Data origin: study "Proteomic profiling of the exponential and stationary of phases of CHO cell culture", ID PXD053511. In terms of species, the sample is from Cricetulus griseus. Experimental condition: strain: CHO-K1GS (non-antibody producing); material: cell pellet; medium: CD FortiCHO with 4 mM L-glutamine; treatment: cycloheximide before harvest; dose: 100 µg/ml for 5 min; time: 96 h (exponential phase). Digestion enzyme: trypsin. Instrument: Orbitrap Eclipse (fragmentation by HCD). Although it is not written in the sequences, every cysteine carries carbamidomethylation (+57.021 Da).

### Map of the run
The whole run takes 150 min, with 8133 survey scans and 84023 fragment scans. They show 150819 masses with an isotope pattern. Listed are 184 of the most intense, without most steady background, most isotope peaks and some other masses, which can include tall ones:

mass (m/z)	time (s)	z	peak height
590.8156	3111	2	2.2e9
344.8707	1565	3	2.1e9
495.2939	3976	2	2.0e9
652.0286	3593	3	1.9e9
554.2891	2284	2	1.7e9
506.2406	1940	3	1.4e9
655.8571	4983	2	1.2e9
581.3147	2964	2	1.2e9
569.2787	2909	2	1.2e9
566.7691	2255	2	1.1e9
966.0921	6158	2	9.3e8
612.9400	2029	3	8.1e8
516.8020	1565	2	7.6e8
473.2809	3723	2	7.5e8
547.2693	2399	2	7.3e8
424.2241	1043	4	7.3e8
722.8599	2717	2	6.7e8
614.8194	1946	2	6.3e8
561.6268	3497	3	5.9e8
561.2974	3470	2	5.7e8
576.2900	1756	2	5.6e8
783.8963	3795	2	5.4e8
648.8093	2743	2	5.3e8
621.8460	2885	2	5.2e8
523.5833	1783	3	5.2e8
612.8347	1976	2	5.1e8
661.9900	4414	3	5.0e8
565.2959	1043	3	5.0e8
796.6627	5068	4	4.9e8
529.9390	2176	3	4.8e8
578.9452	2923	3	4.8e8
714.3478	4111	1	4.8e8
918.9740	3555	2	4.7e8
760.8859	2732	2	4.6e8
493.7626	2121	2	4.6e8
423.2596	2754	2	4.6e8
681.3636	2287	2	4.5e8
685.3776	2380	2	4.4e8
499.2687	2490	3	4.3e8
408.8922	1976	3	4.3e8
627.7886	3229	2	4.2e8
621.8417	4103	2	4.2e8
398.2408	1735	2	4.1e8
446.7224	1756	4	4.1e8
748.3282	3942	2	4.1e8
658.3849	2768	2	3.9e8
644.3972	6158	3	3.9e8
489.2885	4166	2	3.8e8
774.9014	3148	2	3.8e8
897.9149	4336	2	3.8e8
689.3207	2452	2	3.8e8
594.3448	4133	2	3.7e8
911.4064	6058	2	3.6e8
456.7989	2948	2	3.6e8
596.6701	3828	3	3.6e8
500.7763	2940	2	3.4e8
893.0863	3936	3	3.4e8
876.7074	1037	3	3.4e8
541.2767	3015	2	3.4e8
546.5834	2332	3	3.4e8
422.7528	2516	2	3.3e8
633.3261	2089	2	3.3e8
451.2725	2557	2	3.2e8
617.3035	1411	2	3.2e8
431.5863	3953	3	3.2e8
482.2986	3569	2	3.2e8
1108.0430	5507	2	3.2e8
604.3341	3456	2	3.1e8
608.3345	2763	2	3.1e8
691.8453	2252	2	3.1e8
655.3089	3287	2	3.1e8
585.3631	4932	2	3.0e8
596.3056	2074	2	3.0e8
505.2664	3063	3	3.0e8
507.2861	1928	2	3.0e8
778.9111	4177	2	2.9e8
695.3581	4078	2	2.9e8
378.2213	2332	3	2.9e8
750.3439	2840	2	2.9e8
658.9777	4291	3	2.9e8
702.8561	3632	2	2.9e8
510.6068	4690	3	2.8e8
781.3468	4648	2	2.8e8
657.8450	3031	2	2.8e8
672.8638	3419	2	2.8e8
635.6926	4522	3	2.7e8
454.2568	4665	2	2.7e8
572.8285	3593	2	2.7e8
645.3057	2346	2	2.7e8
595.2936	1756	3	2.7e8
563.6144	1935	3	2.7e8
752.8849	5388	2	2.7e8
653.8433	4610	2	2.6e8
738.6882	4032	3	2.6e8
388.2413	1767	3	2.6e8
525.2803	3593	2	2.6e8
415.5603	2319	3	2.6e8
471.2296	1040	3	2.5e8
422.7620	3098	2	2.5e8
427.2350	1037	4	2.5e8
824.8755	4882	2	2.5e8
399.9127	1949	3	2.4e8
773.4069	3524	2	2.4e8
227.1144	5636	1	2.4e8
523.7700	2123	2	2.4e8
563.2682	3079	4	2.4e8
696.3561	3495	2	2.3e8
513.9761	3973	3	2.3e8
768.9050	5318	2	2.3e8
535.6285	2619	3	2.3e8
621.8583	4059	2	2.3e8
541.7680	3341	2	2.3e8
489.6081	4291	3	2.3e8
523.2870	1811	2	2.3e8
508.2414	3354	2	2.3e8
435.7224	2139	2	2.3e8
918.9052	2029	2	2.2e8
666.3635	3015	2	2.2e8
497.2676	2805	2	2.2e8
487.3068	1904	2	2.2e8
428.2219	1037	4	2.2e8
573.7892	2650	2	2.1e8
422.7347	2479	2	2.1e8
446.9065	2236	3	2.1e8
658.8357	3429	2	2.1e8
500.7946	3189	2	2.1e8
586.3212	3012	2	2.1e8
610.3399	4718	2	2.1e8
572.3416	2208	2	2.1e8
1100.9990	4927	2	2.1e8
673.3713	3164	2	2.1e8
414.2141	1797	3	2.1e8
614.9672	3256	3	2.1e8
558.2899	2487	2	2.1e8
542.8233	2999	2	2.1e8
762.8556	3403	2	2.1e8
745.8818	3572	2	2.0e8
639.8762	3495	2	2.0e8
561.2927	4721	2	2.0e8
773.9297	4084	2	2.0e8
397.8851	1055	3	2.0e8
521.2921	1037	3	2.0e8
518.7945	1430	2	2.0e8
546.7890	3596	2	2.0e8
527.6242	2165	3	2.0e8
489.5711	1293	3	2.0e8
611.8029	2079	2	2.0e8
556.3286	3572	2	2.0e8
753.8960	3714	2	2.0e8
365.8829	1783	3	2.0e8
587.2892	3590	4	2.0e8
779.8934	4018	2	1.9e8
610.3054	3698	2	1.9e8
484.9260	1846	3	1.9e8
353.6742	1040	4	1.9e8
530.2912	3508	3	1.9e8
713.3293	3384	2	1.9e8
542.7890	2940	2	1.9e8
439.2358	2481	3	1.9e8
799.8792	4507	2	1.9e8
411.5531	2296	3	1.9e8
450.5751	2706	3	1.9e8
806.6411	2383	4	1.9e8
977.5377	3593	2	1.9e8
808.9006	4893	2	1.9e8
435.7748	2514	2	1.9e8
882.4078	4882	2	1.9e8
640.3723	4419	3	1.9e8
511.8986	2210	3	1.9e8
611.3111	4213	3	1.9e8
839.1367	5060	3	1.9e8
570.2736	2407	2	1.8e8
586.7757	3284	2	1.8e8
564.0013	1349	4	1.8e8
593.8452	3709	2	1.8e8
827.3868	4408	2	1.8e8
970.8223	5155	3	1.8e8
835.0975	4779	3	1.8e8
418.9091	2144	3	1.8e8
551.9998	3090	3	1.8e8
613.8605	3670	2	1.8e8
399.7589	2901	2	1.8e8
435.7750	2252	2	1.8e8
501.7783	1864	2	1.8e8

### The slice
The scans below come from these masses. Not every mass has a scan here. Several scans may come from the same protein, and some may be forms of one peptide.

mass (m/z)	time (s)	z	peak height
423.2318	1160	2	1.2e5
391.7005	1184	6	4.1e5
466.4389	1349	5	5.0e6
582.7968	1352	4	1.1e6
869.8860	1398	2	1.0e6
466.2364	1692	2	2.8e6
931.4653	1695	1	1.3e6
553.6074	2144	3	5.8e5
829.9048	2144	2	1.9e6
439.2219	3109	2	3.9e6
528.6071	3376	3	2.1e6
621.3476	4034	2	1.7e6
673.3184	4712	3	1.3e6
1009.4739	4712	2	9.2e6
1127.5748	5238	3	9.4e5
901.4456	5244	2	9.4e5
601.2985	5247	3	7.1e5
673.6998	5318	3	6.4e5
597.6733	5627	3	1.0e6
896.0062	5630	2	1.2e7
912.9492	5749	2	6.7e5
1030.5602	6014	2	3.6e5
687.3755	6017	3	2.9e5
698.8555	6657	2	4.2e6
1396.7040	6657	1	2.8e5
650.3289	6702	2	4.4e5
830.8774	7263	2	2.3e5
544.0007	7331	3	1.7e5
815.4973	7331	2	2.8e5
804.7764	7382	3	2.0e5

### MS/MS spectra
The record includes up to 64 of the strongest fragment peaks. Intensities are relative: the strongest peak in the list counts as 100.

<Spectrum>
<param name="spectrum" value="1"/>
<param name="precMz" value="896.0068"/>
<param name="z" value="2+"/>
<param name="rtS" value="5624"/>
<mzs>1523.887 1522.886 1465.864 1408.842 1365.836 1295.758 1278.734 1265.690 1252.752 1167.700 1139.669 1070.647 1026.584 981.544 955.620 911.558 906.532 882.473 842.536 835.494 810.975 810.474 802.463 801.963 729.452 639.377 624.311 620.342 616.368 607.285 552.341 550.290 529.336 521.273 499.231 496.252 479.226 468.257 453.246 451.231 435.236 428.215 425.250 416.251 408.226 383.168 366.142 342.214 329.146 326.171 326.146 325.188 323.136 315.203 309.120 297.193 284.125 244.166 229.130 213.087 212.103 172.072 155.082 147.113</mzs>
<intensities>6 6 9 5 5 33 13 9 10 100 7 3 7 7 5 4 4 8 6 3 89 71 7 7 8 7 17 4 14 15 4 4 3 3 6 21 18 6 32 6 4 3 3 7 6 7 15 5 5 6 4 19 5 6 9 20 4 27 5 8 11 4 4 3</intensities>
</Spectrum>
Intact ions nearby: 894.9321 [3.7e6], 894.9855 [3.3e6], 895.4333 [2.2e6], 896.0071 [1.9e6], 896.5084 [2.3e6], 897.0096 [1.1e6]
Annotation: y1 (147.113); y2 (244.166); y3 (315.203); y4 (416.251); y5 (529.336); y6 (616.368); y7 (729.452); y8 (842.536); y9 (955.620); y10 (1070.647); y11 (1167.700); y12 (1295.758); y13 (1408.842); y14 (1465.864); y15 (1522.886); y16++ (810.474); b2 (172.072); b4 (326.146); b5 (383.168); b6 (496.252); b7 (624.311); y3-H2O (297.193); y12-NH3 (1278.734); y12-H2O++ (639.377); y16-NH3++ (801.963); b4-NH3 (309.120); b5-NH3 (366.142); b6-NH3 (479.226); b7-NH3 (607.285); a6 (468.257); int PG (155.082); int NP (212.103); int PD (213.087); int PGGI (325.188); int PDL (326.171); int PGGIQ (453.246); int PDLLI (552.341); y16-NH3++ isotope (802.463); y16++ isotope (810.975); y15 isotope (1523.887)
Interpretation: GNPGGIQPDLLISLTAPK
Confidence in the match: almost certain
Not ruled out: none close

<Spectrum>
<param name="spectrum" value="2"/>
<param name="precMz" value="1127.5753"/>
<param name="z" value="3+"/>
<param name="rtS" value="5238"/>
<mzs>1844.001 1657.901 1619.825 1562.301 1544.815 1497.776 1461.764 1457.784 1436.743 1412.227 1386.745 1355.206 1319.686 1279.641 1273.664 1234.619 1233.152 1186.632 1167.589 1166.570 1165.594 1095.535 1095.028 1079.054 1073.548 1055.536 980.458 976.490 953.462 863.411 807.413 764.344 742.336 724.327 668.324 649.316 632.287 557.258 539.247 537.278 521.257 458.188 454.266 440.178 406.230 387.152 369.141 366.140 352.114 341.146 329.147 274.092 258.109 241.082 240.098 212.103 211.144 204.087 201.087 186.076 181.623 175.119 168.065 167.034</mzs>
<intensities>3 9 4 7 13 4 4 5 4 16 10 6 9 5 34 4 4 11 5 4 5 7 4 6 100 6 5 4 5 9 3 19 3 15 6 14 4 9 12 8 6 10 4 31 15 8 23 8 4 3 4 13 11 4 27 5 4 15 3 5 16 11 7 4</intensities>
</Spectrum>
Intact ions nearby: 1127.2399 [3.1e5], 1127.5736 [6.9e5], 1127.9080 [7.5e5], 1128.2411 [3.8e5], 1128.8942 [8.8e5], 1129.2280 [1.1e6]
Annotation: y4 (406.230); y5 (521.257); y6 (649.316); y7 (764.344); y8 (863.411); y9 (976.490); y10 (1073.548); y10++ (537.278); y11 (1186.632); y12 (1273.664); y13 (1386.745); y14 (1457.784); y15 (1544.815); y16 (1657.901); y18 (1844.001); y26++ (1319.686); y27++ (1355.206); y28++ (1412.227); y29++ (1461.764); b2 (258.109); b3 (387.152); b4 (458.188); b5 (557.258); b7 (742.336); y6-NH3 (632.287); y10-H2O (1055.536); b2-H2O (240.098); b2-NH3 (241.082); b3-H2O (369.141); b4-H2O (440.178); b5-H2O (539.247); b7-H2O (724.327); int EA (201.087); int LP (211.144); int QEA (329.147); int PLVDQD (668.324)
Interpretation: EQEAVNASSIQQGGHSVISAISLPLVDQDGTTK as its M+1 isotope
Confidence in the match: almost certain
Not ruled out: none close

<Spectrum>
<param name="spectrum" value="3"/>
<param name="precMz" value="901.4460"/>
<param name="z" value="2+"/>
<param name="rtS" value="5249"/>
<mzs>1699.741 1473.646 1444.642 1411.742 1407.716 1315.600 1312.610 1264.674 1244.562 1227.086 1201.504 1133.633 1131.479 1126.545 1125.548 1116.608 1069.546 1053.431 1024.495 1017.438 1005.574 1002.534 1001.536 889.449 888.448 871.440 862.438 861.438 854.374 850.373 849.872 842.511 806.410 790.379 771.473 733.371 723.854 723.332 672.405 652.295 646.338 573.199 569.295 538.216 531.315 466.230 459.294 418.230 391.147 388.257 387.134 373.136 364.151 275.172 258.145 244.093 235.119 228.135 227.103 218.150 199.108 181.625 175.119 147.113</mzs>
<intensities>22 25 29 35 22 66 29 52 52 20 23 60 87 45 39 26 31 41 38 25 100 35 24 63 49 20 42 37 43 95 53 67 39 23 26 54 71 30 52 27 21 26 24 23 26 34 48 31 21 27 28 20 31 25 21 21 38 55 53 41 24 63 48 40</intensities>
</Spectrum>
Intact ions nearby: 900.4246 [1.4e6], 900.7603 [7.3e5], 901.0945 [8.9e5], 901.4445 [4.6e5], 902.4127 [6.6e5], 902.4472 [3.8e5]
Annotation: y1 (147.113); y2 (275.172); y3 (388.257); y4 (459.294); y6 (672.405); y7 (771.473); y8 (842.511); y9 (1005.574); y10 (1133.633); y11 (1264.674); y12 (1411.742); b4 (391.147); b5 (538.216); y2-NH3 (258.145); y10-NH3 (1116.608); b3-H2O (244.093); b4-H2O (373.136); int SEF (364.151)
Interpretation: SSSEFMQYAVNVALQK
Confidence in the match: almost certain
Not ruled out: none close
Likely also present: SPDVGLYGVIPECGETYQSDLAEAK, 3+, precursor 900.09. Ions: y2 (218.150); y4 (418.230); y5 (531.315); b6 (569.295); y6 (646.338); y7 (733.371); y8 (861.438); b9 (888.448); b10 (1001.536); y9 (1024.495); y10 (1125.548)

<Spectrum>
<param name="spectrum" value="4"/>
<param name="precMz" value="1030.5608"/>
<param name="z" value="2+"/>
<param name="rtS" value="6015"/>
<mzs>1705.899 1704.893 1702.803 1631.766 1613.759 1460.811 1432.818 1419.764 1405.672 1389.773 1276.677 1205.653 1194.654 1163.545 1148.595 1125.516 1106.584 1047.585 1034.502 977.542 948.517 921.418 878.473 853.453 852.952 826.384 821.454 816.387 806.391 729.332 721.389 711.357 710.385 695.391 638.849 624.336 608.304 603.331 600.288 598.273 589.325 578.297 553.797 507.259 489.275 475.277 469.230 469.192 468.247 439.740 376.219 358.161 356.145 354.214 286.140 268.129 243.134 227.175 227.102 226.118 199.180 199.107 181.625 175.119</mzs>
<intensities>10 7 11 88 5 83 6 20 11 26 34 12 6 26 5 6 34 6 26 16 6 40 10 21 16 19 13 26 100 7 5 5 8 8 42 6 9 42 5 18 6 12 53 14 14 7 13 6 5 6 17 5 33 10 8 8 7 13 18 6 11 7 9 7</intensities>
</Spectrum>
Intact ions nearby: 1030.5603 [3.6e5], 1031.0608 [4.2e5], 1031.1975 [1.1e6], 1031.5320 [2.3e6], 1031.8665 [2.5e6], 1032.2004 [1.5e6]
Annotation: y5 (608.304); y6 (721.389); y8 (948.517); y9 (1047.585); y10 (1194.654); y12 (1419.764); y12++ (710.385); y15 (1704.893); y15++ (852.952); b2 (227.175); a2 (199.180); y15++ isotope (853.453); y15 isotope (1705.899)
Interpretation: LIEPTSPQFVQVLSWTSK
Confidence in the match: highly likely
Not ruled out: none close
Likely also present: KGPAPELQGVEVALAPEELELDPMAMTQK, 3+, precursor 1031.20. Ions: b4 (354.214); y3 (376.219); y4 (507.259); y5 (578.297); y7 (806.391); b8 (821.454); b9 (878.473); y8 (921.418); b10 (977.542); y9 (1034.502); b11 (1106.584); y10 (1163.545); b12 (1205.653); b14 (1389.773); y12 (1405.672); b15 (1460.811); y14 (1631.766); y15 (1702.803)

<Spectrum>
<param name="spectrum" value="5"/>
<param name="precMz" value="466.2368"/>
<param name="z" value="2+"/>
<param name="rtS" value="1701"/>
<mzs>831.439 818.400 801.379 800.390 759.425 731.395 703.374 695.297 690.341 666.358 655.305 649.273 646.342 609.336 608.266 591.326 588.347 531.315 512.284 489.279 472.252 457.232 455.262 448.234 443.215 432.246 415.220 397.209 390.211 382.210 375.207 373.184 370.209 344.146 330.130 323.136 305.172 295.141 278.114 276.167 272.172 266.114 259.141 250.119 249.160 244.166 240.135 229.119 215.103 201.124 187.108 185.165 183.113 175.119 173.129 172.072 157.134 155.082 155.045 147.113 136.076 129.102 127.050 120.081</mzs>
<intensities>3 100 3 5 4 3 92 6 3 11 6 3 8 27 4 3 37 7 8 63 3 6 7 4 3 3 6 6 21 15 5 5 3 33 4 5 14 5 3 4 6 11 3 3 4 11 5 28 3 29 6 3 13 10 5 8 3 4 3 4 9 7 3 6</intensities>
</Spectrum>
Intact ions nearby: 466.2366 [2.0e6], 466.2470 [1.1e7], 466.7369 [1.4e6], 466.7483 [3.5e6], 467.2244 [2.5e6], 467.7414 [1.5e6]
Annotation: y1 (147.113); y2 (244.166); y5 (455.262); y6 (512.284); y7 (609.336); y7++ (305.172); y8 (666.358); y9++ (382.210); b3 (266.114); b4 (323.136); y1-H2O (129.102); a4 (295.141); parent-H2O++ (457.232)
Interpretation: (pyro)-QGPGPGPGGPK
Confidence in the match: almost certain
Not ruled out: none close
Likely also present: IDDVVNTR, 2+, precursor 466.25. Ions: y1 (175.119); b2 (229.119); y2 (276.167); b3 (344.146); y3 (390.211); b4 (443.215); y4 (489.279); y5 (588.347); y6 (703.374); y7 (818.400)

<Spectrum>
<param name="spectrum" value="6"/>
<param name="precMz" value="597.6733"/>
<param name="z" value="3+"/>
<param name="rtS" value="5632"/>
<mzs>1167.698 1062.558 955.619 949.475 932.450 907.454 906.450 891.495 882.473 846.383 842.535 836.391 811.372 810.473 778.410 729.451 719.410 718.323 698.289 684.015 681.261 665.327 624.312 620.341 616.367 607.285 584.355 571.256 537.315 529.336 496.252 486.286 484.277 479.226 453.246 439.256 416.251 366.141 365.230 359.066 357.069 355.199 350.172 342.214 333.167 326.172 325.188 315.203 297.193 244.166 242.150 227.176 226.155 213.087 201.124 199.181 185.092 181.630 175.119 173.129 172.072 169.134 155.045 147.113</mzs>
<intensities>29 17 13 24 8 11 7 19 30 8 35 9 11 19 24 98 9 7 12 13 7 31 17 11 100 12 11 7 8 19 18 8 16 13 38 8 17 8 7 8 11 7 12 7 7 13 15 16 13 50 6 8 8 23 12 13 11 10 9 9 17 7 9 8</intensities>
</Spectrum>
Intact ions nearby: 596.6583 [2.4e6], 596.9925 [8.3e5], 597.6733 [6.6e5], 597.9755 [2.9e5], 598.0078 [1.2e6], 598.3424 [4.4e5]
Same neutral mass as scan 1, in a different charge state and at about the same time. The peaks in common include scan 1's y4, y5, y6, y7, y8, y9, y11 and y16++.
Annotation: y1 (147.113); y2 (244.166); y3 (315.203); y4 (416.251); y5 (529.336); y6 (616.367); y7 (729.451); y7++ (365.230); y8 (842.535); y9 (955.619); y11 (1167.698); y11++ (584.355); y16++ (810.473); b2 (172.072); b6 (496.252); b7 (624.312); b9 (836.391); b10 (949.475); b11 (1062.558); y2-H2O (226.155); y3-H2O (297.193); b2-NH3 (155.045); b5-NH3 (366.141); b6-NH3 (479.226); b7-NH3 (607.285); b10-NH3 (932.450); int IS-CO (173.129); int PD-CO (185.092); int LL-CO (199.181); int IS (201.124); int PD (213.087); int LL (227.176); int IQ (242.150); int PGGI (325.188); int PDL (326.172); int PDLL (439.256); int PGGIQ (453.246)
Interpretation: GNPGGIQPDLLISLTAPK
Confidence in the match: almost certain
Not ruled out: none close

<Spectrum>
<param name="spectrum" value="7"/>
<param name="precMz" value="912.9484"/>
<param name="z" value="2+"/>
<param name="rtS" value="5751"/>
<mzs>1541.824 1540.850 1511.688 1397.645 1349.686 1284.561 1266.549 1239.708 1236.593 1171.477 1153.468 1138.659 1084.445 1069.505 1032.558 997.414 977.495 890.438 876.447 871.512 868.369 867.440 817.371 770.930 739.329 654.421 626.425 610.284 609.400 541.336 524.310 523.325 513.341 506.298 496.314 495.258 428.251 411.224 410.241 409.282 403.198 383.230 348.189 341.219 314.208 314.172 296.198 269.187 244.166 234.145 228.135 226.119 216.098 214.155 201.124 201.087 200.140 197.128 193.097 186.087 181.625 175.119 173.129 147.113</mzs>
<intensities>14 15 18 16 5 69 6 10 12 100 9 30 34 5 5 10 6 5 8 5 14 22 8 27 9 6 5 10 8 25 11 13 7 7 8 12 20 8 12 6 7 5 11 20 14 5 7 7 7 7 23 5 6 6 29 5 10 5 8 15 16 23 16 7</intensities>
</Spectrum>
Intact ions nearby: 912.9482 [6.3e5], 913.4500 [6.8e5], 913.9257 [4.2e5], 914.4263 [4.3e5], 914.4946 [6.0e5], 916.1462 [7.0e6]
Annotation: y1 (147.113); y2 (234.145); y3 (348.189); y4 (495.258); y5 (610.284); y6 (739.329); y7 (868.369); y8 (997.414); y9 (1084.445); y10 (1171.477); y11 (1284.561); y12 (1397.645); y13 (1511.688); b2 (201.124); b3 (314.208); b4 (428.251); b5 (541.336); b6 (654.421); y10-H2O (1153.468); y11-H2O (1266.549); b3-H2O (296.198); b4-H2O (410.241); b4-NH3 (411.224); b5-H2O (523.325); b5-NH3 (524.310); a2 (173.129); a5 (513.341); a6 (626.425); int LN-CO (200.140); int LN (228.135); int LLN (341.219)
Interpretation: SLLNLLSSEEEDFNSK
Confidence in the match: almost certain
Not ruled out: none close

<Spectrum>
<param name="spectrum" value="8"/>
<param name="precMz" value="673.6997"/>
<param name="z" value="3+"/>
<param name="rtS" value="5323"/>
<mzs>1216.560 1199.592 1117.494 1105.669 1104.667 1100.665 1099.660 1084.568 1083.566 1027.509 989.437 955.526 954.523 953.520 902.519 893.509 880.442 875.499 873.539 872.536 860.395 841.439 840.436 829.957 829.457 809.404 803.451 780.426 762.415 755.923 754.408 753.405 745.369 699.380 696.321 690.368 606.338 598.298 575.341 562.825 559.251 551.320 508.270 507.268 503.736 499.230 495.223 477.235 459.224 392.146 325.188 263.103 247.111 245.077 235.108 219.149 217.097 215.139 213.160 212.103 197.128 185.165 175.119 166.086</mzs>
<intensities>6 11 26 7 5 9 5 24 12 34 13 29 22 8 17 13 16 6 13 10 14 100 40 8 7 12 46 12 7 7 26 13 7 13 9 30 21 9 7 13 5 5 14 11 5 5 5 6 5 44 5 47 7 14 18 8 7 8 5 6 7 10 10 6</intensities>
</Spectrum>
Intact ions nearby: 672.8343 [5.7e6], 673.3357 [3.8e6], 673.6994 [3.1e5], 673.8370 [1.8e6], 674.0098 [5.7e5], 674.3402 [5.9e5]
Annotation: y5 (696.321); y6 (809.404); y7 (880.442); y8 (1027.509); b7 (780.426); b8 (893.509); b5-H2O (551.320); b7-H2O (762.415); b8-H2O (875.499)
Interpretation: ETKPIPNLVFAIEQYEK
Confidence in the match: highly likely
Not ruled out: none close

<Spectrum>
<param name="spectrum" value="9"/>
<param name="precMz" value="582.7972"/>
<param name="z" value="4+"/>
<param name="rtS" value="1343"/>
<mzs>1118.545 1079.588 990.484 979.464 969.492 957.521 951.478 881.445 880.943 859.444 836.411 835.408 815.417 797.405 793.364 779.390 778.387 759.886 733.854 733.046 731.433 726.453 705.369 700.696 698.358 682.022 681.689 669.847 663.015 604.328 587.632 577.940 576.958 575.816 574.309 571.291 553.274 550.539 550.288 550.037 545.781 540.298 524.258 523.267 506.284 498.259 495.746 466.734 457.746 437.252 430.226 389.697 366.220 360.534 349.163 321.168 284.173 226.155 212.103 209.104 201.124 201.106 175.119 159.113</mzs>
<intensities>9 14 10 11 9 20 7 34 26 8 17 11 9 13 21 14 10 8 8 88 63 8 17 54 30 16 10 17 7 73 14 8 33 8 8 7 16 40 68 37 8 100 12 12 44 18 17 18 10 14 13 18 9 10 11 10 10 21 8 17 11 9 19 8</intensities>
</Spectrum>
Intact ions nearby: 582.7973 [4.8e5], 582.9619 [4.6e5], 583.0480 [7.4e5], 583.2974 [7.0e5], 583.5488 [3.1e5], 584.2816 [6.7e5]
Annotation: y1 (175.119); y4 (506.284); y6 (731.433); y6++ (366.220); y10 (1079.588); y10++ (540.298); y10+++ (360.534); y11++ (575.816); y12++ (604.328); y13++ (669.847); y14++ (698.358); y15+++ (498.259); y19++ (880.943); y19+++ (587.632); y22+++ (681.689); y23+++ (700.696); y24+++ (733.046); y24++++ (550.037); b9 (779.390); b10 (836.411); b12 (990.484); b12++ (495.746); b6-H2O (550.288); b22-H2O++ (951.478); a2 (201.106); int PGG (212.103); int PK (226.155); int PGGH (349.163); int PGGPK (437.252); int PGGHPK (574.309); y22+++ isotope (682.022); y19++ isotope (881.445)
Interpretation: MPGGPKPGGGPGMGAPGGHPKPPHR
Confidence in the match: almost certain
Not ruled out: none close
Likely also present: EVEKLESPGPQGPDHK, 3+, precursor 582.96. Ions: y2 (284.173); y5 (553.274); y7 (778.387); b7 (815.417); y8 (835.408); b9 (969.492)

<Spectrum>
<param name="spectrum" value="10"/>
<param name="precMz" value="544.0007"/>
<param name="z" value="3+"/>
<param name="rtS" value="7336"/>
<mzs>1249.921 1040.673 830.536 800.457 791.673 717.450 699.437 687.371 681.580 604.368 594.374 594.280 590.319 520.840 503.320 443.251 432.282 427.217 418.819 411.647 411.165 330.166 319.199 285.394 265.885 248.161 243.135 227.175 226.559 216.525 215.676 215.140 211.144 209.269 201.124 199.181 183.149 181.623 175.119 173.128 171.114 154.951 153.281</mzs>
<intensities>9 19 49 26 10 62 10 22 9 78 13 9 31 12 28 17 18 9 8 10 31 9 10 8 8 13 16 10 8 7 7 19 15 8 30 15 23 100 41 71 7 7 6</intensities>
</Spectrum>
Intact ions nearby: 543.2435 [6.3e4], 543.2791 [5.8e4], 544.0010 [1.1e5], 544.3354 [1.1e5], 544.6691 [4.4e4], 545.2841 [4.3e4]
Annotation: y2 (248.161); y3 (319.199); y4 (432.282); y5 (503.320); y6 (604.368); y7 (717.450); y8 (830.536); y10 (1040.673); y10++ (520.840); y11++ (594.374); b2 (201.124); b3 (330.166); b4 (443.251); b5 (590.319); b6 (687.371); b7 (800.457); y7-H2O (699.437); a2 (173.128); int PI-CO (183.149); int II-CO (199.181); int PI (211.144); int LT (215.140); int II (227.175); int LE (243.135)
Interpretation: SLELFPIILTALATK
Confidence in the match: almost certain
Not ruled out: none close

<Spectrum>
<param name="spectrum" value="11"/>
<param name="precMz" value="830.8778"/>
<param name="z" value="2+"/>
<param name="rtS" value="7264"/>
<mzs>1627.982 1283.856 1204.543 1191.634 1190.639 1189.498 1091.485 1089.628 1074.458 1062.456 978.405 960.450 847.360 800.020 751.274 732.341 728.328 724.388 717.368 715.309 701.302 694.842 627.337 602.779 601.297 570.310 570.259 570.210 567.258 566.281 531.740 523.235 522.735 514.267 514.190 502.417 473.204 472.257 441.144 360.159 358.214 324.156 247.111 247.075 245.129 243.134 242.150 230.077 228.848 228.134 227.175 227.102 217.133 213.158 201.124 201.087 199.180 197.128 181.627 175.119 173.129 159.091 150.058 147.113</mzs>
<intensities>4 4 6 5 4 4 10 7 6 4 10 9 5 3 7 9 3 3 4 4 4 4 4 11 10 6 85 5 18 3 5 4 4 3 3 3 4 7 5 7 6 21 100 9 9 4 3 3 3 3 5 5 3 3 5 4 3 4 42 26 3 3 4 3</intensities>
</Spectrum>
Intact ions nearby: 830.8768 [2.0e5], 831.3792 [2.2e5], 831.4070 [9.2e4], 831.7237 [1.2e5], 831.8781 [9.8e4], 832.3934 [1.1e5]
Annotation: y1 (150.058); y2 (247.111); y4 (473.204); y5 (570.259); y6 (701.302); y10 (1204.543); b2 (247.075); b3 (360.159); b6 (717.368); b8 (960.450); b9 (1091.485); b9-NH3 (1074.458); int PF-CO (217.133); int PE (227.102); int LN (228.134); int PF (245.129); int PPE (324.156); int IPF (358.214); int PFLN (472.257); int PFLNE (601.297); int PFLNEM (732.341)
Interpretation: MDIPFLNEMPPEPM
Confidence in the match: almost certain
Not ruled out: none close

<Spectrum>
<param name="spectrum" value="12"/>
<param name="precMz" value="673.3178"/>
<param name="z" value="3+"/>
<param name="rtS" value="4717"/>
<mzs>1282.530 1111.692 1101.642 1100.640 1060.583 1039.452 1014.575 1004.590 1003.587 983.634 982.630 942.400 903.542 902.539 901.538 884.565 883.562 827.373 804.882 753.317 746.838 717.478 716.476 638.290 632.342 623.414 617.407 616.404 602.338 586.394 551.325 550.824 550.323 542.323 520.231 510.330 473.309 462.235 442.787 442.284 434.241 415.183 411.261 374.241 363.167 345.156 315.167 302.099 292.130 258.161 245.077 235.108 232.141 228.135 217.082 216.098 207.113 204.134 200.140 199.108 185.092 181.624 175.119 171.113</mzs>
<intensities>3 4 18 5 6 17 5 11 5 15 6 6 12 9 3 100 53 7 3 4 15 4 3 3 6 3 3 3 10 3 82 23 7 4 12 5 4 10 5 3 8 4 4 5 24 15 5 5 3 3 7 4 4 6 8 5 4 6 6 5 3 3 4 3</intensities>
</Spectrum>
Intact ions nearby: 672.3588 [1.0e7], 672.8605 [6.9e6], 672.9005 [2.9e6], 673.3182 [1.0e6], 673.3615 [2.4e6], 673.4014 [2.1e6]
Annotation: y1 (175.119); y6 (827.373); y7 (942.400); y8 (1039.452); y8++ (520.231); b2 (292.130); b5 (632.342)
Interpretation: YQLNLPSYPDTECVYR
Confidence in the match: highly likely
Not ruled out: none close
Likely also present: FSQVPSILVLNK, 2+, precursor 672.90. Ions: b2 (235.108); b3 (363.167); y3 (374.241); b4 (462.235); y4 (473.309); y5 (586.394); y8 (883.562); y9 (982.630)

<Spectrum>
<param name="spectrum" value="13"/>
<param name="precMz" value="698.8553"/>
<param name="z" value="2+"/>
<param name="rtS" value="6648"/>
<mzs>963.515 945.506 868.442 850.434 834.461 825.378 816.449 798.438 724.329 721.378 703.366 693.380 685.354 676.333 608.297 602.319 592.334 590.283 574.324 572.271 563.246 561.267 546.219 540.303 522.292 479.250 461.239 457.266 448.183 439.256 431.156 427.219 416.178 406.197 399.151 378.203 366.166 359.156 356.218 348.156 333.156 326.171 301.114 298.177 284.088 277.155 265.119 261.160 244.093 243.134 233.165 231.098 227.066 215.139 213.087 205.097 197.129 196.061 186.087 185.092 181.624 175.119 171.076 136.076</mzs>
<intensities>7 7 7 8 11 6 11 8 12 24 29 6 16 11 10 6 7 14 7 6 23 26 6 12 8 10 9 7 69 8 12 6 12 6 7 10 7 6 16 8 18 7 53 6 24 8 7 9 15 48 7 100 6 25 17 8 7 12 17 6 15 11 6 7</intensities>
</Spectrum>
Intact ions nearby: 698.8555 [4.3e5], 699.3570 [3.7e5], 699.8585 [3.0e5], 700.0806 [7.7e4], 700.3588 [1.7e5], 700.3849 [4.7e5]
Annotation: y2 (231.098); y3 (359.156); y4 (416.178); y5 (563.246); y6 (676.333); b2 (243.134); b3 (356.218); b4 (457.266); b6 (721.378); b7 (834.461); y2-H2O (213.087); y4-NH3 (399.151); y5-NH3 (546.219); b4-H2O (439.256); b5-H2O (540.303); b6-H2O (703.366); b7-H2O (816.449); b8-H2O (963.515); a2 (215.139); a6 (693.380); int GQ (186.087); int FG (205.097); int LF-CO (233.165); int QD (244.093); int LF (261.160); int TY (265.119); int YL (277.155); int GQD (301.114); int FGQ (333.156); int TTY-H2O (348.156); int TTY (366.166); int TYL (378.203); int FGQD (448.183); int LTTY (479.250); imm Y (136.076)
Interpretation: LELTTYLFGQDP
Confidence in the match: almost certain
Not ruled out: none close

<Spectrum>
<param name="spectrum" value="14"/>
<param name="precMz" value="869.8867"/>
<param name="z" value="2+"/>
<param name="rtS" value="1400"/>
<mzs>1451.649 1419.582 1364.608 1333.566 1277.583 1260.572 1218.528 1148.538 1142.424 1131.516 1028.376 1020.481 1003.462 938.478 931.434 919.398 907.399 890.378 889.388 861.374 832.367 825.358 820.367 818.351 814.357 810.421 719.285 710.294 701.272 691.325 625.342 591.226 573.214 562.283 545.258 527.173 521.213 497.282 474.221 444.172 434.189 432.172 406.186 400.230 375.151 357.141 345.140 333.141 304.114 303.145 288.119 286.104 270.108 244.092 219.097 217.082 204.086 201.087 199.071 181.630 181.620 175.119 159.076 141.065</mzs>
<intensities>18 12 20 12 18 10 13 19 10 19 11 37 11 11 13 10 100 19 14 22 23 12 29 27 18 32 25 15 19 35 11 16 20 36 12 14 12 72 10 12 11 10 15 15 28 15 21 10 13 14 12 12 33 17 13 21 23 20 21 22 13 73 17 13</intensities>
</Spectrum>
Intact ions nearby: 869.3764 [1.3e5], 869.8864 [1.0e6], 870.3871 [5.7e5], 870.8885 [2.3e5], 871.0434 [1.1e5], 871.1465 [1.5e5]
Annotation: y2 (219.097); y3 (333.141); y4 (434.189); y5 (562.283); y6 (691.325); y7 (820.367); y8 (907.399); y9 (1020.481); y10 (1148.538); y11 (1277.583); y12 (1364.608); y13 (1451.649); b2 (159.076); b3 (288.119); b4 (375.151); b6 (591.226); b7 (719.285); b8 (832.367); b9 (919.398); b15++ (825.358); y2-H2O (201.087); y5-NH3 (545.258); y8-H2O (889.388); y8-NH3 (890.378); y9-NH3 (1003.462); y10-NH3 (1131.516); b2-H2O (141.065); b3-H2O (270.108); b4-H2O (357.141); b5-H2O (444.172); b6-H2O (573.214); b7-H2O (701.272); b8-H2O (814.357); parent-NH3++ (861.374); int SE-H2O (199.071); int SE (217.082); int NE (244.092); int SES-H2O (286.104); int SES (304.114); int SEQ (345.140); int SSEQ (432.172); int SEEK (474.221)
Interpretation: ASESSEQLSEEKTNEA
Confidence in the match: almost certain
Not ruled out: none close

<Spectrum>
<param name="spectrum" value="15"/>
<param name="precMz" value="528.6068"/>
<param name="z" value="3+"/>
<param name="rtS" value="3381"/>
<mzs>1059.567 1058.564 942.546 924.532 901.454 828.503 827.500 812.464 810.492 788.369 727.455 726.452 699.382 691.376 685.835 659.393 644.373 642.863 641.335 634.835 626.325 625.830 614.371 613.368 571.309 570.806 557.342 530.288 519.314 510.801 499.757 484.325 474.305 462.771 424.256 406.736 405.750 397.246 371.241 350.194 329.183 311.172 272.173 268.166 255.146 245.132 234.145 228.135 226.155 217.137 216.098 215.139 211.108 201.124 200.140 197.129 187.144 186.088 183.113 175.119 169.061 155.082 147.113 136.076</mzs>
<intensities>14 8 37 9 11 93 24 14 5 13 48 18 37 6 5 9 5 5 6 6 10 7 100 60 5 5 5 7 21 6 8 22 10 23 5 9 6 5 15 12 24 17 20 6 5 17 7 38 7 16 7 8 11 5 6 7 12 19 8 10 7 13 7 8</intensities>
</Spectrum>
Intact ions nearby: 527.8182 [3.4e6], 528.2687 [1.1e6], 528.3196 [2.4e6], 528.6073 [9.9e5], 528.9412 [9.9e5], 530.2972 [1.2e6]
Annotation: y1 (175.119); y4 (474.305); y10++ (570.806); y11++ (634.835); y12++ (691.376); y11-H2O++ (625.830); y11-NH3++ (626.325)
Interpretation: DSIQSHEEALSVLR
Confidence in the match: highly likely
Not ruled out: none close
Likely also present: INTIEIVPR, 2+, precursor 527.82. Ions: b2 (228.135); y2 (272.173); b3 (329.183); y3 (371.241); y4 (484.325); b5 (571.309); y5 (613.368); y6 (726.452); y7 (827.500)

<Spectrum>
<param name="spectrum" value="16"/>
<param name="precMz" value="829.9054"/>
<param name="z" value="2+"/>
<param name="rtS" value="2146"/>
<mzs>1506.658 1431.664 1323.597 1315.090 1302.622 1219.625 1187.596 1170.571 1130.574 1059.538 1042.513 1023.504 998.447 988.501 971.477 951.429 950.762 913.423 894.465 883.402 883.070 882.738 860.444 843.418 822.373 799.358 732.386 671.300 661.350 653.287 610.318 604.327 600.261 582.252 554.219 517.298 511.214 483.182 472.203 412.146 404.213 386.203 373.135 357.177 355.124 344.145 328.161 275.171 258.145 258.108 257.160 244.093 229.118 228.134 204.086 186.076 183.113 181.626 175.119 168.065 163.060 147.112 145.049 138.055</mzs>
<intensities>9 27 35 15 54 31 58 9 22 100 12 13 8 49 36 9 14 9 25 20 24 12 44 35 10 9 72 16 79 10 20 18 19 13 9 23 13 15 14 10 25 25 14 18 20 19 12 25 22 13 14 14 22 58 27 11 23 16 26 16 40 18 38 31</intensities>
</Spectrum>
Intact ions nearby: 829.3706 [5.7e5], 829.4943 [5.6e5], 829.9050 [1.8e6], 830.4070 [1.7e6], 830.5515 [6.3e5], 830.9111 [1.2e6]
Annotation: y1 (147.112); y2 (275.171); y3 (404.213); y4 (517.298); y5 (604.327); y6 (661.350); y7 (732.386); y8 (860.444); y9 (988.501); y10 (1059.538); y11 (1130.574); y12 (1187.596); y13 (1302.622); y14 (1431.664); b3 (228.134); b4 (357.177); b5 (472.203); b7 (600.261); b8 (671.300); b9 (799.358); b11 (998.447); y2-H2O (257.160); y2-NH3 (258.145); y3-H2O (386.203); y8-NH3 (843.418); y9-NH3 (971.477); y10-NH3 (1042.513); y12-NH3 (1170.571); b6-H2O (511.214); b7-H2O (582.252); b8-H2O (653.287); int VE (229.118); int DGA (244.093); int EQ (258.108); int AQQ (328.161); int VED (344.145); int EDGA (373.135)
Interpretation: GAVEDGAAQQAGSLEQK
Confidence in the match: almost certain
Not ruled out: none close

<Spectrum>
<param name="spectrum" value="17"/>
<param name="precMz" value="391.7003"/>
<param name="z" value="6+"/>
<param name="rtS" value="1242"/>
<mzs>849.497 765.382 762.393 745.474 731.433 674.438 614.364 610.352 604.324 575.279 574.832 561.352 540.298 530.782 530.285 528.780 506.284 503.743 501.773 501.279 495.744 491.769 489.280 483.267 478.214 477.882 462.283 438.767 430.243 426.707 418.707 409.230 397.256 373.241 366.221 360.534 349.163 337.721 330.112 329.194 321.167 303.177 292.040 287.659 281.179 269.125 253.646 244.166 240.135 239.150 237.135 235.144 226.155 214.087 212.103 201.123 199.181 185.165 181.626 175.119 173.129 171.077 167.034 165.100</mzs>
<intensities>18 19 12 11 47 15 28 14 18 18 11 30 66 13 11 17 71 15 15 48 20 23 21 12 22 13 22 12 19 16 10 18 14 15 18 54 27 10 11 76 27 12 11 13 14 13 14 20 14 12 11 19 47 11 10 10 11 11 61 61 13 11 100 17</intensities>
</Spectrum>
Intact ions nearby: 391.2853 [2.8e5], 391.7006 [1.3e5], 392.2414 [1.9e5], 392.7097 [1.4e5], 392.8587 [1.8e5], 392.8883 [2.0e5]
Annotation: y1 (175.119); y3 (409.230); y4 (506.284); y4++ (253.646); y6 (731.433); y6++ (366.221); y9++ (491.769); y10++ (540.298); y10+++ (360.534); y12++ (604.324); b10++ (418.707); b12++ (503.743); int PGG (212.103); int PGGG (269.125); int PGGH (349.163)
Interpretation: MPGGPKPGGGP(ox)GMGAPGGHPKPPHR as its M+1 isotope
Confidence in the match: less likely
Not ruled out: MP(ox)GGPKPGGGPGMGAPGGHPKPPHR as its M+1 isotope (less likely); MPGGPKP(ox)GGGPGMGAPGGHPKPPHR as its M+1 isotope (less likely); MPGGPKPGGGPGM(ox)GAPGGHPKPPHR as its M+1 isotope (less likely)
Too few site-determining ions to place the modification firmly.

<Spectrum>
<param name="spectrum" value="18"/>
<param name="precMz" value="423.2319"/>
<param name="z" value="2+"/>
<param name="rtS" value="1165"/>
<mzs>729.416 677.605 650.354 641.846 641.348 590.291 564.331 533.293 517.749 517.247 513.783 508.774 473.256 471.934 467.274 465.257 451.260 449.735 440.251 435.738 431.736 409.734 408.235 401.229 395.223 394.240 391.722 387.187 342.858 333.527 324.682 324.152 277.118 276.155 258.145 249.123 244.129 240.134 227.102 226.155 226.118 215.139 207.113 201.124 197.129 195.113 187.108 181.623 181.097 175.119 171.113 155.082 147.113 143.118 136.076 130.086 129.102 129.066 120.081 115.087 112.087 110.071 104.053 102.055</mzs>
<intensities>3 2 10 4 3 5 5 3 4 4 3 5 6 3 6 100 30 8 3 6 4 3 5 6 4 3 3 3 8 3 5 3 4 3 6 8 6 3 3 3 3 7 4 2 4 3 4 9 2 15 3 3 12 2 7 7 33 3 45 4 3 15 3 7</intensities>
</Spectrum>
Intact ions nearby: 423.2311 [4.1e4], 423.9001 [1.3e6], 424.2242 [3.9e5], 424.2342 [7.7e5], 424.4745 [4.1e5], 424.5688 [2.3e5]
Annotation: nothing assigned
Interpretation: unidentified

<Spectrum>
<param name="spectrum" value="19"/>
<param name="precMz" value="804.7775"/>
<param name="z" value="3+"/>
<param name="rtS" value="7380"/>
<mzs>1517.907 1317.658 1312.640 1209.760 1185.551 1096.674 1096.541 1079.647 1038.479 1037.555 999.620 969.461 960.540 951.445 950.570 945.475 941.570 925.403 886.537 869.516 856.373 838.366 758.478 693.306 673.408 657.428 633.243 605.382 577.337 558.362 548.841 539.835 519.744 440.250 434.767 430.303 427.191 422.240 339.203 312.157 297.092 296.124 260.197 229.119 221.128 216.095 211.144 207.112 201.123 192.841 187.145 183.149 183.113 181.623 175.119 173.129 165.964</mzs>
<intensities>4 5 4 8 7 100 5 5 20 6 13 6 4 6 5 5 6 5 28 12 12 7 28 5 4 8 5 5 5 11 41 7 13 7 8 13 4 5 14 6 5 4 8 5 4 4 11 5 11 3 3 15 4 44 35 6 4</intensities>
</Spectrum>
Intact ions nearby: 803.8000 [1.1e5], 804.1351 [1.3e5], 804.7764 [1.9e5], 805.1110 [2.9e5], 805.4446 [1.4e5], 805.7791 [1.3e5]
Annotation: y2 (260.197); y3++ (187.145); y4 (430.303); y5 (558.362); y6 (657.428); y7 (758.478); y8 (886.537); y9 (999.620); y10 (1096.674); y10++ (548.841); y11 (1209.760); y11++ (605.382); b2 (201.123); b6 (693.306); b7 (856.373); b8 (969.461); y8-NH3 (869.516); y8-H2O++ (434.767); y10-NH3 (1079.647); y10-H2O++ (539.835); b2-H2O (183.113); b3-H2O (312.157); b7-H2O (838.366); b8-H2O (951.445); b9-H2O (1038.479); b10-H2O (1185.551); a2 (173.129); int LP-CO (183.149); int LP (211.144); int PLQ (339.203); int PLQT (440.250)
Interpretation: VTETFDYLSFLPLQTVQGLLK
Confidence in the match: almost certain
Not ruled out: none close

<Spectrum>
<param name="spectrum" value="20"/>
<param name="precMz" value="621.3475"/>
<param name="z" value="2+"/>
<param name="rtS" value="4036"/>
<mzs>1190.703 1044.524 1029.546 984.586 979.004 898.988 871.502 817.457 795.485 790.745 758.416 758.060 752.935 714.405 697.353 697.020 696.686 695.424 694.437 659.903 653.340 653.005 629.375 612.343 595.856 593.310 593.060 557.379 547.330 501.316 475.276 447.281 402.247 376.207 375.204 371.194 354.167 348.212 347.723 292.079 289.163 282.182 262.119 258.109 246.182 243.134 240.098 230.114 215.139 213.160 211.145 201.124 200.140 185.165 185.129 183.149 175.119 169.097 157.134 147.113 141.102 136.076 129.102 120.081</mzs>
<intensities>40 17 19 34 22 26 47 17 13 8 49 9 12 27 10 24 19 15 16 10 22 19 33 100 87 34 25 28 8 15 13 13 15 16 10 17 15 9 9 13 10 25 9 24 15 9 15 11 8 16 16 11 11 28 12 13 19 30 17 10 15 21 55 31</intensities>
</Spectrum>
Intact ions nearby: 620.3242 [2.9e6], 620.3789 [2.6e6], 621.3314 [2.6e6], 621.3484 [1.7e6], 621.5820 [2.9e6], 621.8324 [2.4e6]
Annotation: y1 (175.119); y2 (289.163); y3 (402.247); y4 (501.316); y5 (629.375); y6 (758.416); y7 (871.502); y8 (984.586); b2 (258.109); b3 (371.194); b2-H2O (240.098); b3-NH3 (354.167); a2 (230.114); parent-H2O++ (612.343)
Interpretation: QEILEQVLNR
Confidence in the match: almost certain
Not ruled out: none close
Likely also present: LPAIMCYEDAKPGLQTHGVIIR, 4+, precursor 621.33. Ions: b2 (211.145); b3 (282.182); y5 (557.379); y6 (694.437); y7 (795.485); y11 (1190.703)

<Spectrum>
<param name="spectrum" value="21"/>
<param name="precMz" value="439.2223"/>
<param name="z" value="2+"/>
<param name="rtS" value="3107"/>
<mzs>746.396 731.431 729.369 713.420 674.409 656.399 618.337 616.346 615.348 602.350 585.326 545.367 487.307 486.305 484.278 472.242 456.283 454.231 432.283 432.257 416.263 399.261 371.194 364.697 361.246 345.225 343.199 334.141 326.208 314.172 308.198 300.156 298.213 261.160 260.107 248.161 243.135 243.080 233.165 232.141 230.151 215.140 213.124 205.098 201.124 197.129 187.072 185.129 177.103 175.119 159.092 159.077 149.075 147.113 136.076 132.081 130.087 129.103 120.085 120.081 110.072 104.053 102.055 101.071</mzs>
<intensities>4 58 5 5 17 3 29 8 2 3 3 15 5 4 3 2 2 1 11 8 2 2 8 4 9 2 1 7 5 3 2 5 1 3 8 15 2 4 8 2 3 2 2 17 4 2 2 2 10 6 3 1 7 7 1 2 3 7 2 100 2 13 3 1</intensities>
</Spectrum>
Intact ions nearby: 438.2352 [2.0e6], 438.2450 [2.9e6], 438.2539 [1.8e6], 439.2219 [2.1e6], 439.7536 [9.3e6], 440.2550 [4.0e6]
Annotation: y1 (175.119); y2 (232.141); y3 (345.225); y4 (432.257); y5 (618.337); y6 (746.396); b2 (260.107); y6-NH3 (729.369); y6-H2O++ (364.697); b2-NH3 (243.080); imm Q (101.071); imm M (104.053); imm W (159.092)
Interpretation: MQWSLGR
Confidence in the match: almost certain
Not ruled out: none close
Likely also present: FGELALTK, 2+, precursor 439.75. Ions: y1 (147.113); b2 (205.098); y2 (248.161); b3 (334.141); y3 (361.246); y4 (432.283); y5 (545.367); y6 (674.409); y7 (731.431)

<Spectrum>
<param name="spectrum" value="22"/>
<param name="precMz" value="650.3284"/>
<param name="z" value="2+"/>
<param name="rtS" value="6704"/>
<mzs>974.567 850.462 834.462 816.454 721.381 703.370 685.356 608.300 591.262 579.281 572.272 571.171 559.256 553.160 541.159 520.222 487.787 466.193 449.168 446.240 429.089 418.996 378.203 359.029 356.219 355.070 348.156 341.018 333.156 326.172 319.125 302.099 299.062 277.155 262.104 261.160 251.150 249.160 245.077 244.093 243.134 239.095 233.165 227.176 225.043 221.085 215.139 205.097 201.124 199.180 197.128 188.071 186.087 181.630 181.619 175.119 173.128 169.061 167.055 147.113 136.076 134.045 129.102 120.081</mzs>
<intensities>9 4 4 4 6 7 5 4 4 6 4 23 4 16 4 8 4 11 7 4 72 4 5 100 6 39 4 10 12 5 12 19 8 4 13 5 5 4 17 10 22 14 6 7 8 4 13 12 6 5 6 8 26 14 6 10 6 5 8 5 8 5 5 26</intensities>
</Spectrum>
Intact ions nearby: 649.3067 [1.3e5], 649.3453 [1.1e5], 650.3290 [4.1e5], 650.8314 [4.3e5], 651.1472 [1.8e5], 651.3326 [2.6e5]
Relative to scan 13, the neutral mass is about 97.05 Da lighter. The peaks in common include that scan's b2, b3, b6 and b7. Shifted by that mass: that scan's y2 to 134.045 (y1 here), y3 to 262.104 (y2 here), y4 to 319.125 (y3 here), y5 to 466.193 (y4 here), y6 to 579.281 (y5 here).
Annotation: y1 (134.045); y2 (262.104); y3 (319.125); y4 (466.193); y5 (579.281); b2 (243.134); b3 (356.219); b6 (721.381); b7 (834.462); y2-H2O (244.093); y2-NH3 (245.077); y3-NH3 (302.099); y4-NH3 (449.168); b6-H2O (703.370); b7-H2O (816.454); a2 (215.139); int FGQ (333.156); int TYL (378.203); int LFGQ (446.240); imm F (120.081); imm Y (136.076)
Interpretation: LELTTYLFGQD
Confidence in the match: almost certain
Not ruled out: none close

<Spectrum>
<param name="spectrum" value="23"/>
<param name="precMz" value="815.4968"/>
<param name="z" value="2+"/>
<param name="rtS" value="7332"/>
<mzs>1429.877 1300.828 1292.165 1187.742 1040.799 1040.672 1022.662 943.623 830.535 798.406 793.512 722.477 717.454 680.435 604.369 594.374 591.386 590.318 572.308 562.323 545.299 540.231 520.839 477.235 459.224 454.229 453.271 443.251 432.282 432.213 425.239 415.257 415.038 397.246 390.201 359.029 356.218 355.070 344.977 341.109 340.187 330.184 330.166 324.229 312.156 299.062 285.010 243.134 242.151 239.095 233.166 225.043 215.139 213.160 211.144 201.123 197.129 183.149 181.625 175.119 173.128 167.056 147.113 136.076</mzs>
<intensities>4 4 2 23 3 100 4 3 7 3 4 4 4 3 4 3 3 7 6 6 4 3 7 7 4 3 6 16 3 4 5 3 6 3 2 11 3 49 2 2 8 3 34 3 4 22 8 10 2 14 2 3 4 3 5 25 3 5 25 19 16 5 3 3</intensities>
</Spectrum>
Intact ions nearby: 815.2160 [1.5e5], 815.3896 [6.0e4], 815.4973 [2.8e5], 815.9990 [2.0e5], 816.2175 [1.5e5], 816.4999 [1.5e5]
Same neutral mass as scan 10, at another charge and at about the same time. Shared peaks include scan 10's b5, y4, y6, y7, y8, y10, y10++ and y11++.
Annotation: y1 (147.113); y4 (432.282); y6 (604.369); y7 (717.454); y8 (830.535); y9 (943.623); y10 (1040.672); y10++ (520.839); y11 (1187.742); y11++ (594.374); y12 (1300.828); y13 (1429.877); b2 (201.123); b3 (330.166); b4 (443.251); b5 (590.318); y4-NH3 (415.257); y10-H2O (1022.662); b3-H2O (312.156); b4-H2O (425.239); b5-H2O (572.308); a2 (173.128); a5 (562.323); int PI-CO (183.149); int LT-H2O (197.129); int PI (211.144); int LT (215.139); int LE (243.134); int PII (324.229); int LEL (356.218); int ELF (390.201)
Interpretation: SLELFPIILTALATK
Confidence in the match: almost certain
Not ruled out: none close

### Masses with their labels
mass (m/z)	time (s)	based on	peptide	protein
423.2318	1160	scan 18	unlabelled	-
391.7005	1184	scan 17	MPGGPKPGGGP(ox)GMGAPGGHPKPPHR as its M+1 isotope (site uncertain)	Sfpq
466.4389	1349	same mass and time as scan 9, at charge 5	MPGGPKPGGGPGMGAPGGHPKPPHR	Sfpq
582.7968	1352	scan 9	MPGGPKPGGGPGMGAPGGHPKPPHR	Sfpq
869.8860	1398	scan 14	ASESSEQLSEEKTNEA	Zeb1
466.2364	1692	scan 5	(pyro)-QGPGPGPGGPK	Sfpq
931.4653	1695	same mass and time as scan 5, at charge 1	(pyro)-QGPGPGPGGPK	Sfpq
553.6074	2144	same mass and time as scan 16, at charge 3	GAVEDGAAQQAGSLEQK	Zeb1
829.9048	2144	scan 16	GAVEDGAAQQAGSLEQK	Zeb1
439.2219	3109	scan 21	MQWSLGR	Sigmar1
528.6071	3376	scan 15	DSIQSHEEALSVLR	Fanci
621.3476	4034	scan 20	QEILEQVLNR	Fanci
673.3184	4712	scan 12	YQLNLPSYPDTECVYR	Naxe
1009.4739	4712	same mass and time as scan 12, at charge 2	YQLNLPSYPDTECVYR	Naxe
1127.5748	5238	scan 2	EQEAVNASSIQQGGHSVISAISLPLVDQDGTTK as its M+1 isotope	Zeb1
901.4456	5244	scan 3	SSSEFMQYAVNVALQK	Fanci
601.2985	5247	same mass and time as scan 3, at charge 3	SSSEFMQYAVNVALQK	Fanci
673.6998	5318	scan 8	ETKPIPNLVFAIEQYEK	Fanci
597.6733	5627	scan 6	GNPGGIQPDLLISLTAPK	Naxe
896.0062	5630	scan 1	GNPGGIQPDLLISLTAPK	Naxe
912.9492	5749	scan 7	SLLNLLSSEEEDFNSK	Fanci
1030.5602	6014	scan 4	LIEPTSPQFVQVLSWTSK	Fanci
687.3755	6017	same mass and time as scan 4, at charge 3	LIEPTSPQFVQVLSWTSK	Fanci
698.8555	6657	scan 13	LELTTYLFGQDP	Sigmar1
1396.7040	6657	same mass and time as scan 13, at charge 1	LELTTYLFGQDP	Sigmar1
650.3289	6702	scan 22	LELTTYLFGQD	Sigmar1
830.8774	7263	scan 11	MDIPFLNEMPPEPM	Naxe
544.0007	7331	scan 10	SLELFPIILTALATK	Fanci
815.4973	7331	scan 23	SLELFPIILTALATK	Fanci
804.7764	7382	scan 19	VTETFDYLSFLPLQTVQGLLK	Fanci

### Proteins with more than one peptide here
- Scans 1, 6, 11 and 12: 3 peptides of NAD(P)H-hydrate epimerase (Naxe, A0A8C2MZF4). These scans cover residues 155-168, 222-239 and 265-280 of its 282 residues.
- Scans 2, 14 and 16: 3 peptides of Zinc finger E-box-binding homeobox 1 (Zeb1, A0A8C2QJF3). These scans cover residues 420-452 and 1065-1097 of its 1097 residues.
- Scans 3, 4, 7, 8, 10, 15, 19, 20 and 23: 8 peptides of Fanconi anemia group I protein isoform X1 (Fanci, A0A8C2MN62). These scans cover residues 126-140, 438-447, 480-500, 818-847, 962-977, 992-1009 and 1246-1262 of its 1330 residues.
- Scans 5, 9 and 17: 2 peptides of Splicing factor proline/glutamine rich (polypyrimidine tract binding protein associated) (Sfpq, A0A8C2LX33). These scans cover residues 194-204 and 208-232 of its 703 residues.
- Scans 13, 21 and 22: 3 peptides of Sigma non-opioid intracellular receptor 1 (Sigmar1, A0A3L7I3A5). These scans cover residues 1-7 and 212-223 of its 223 residues.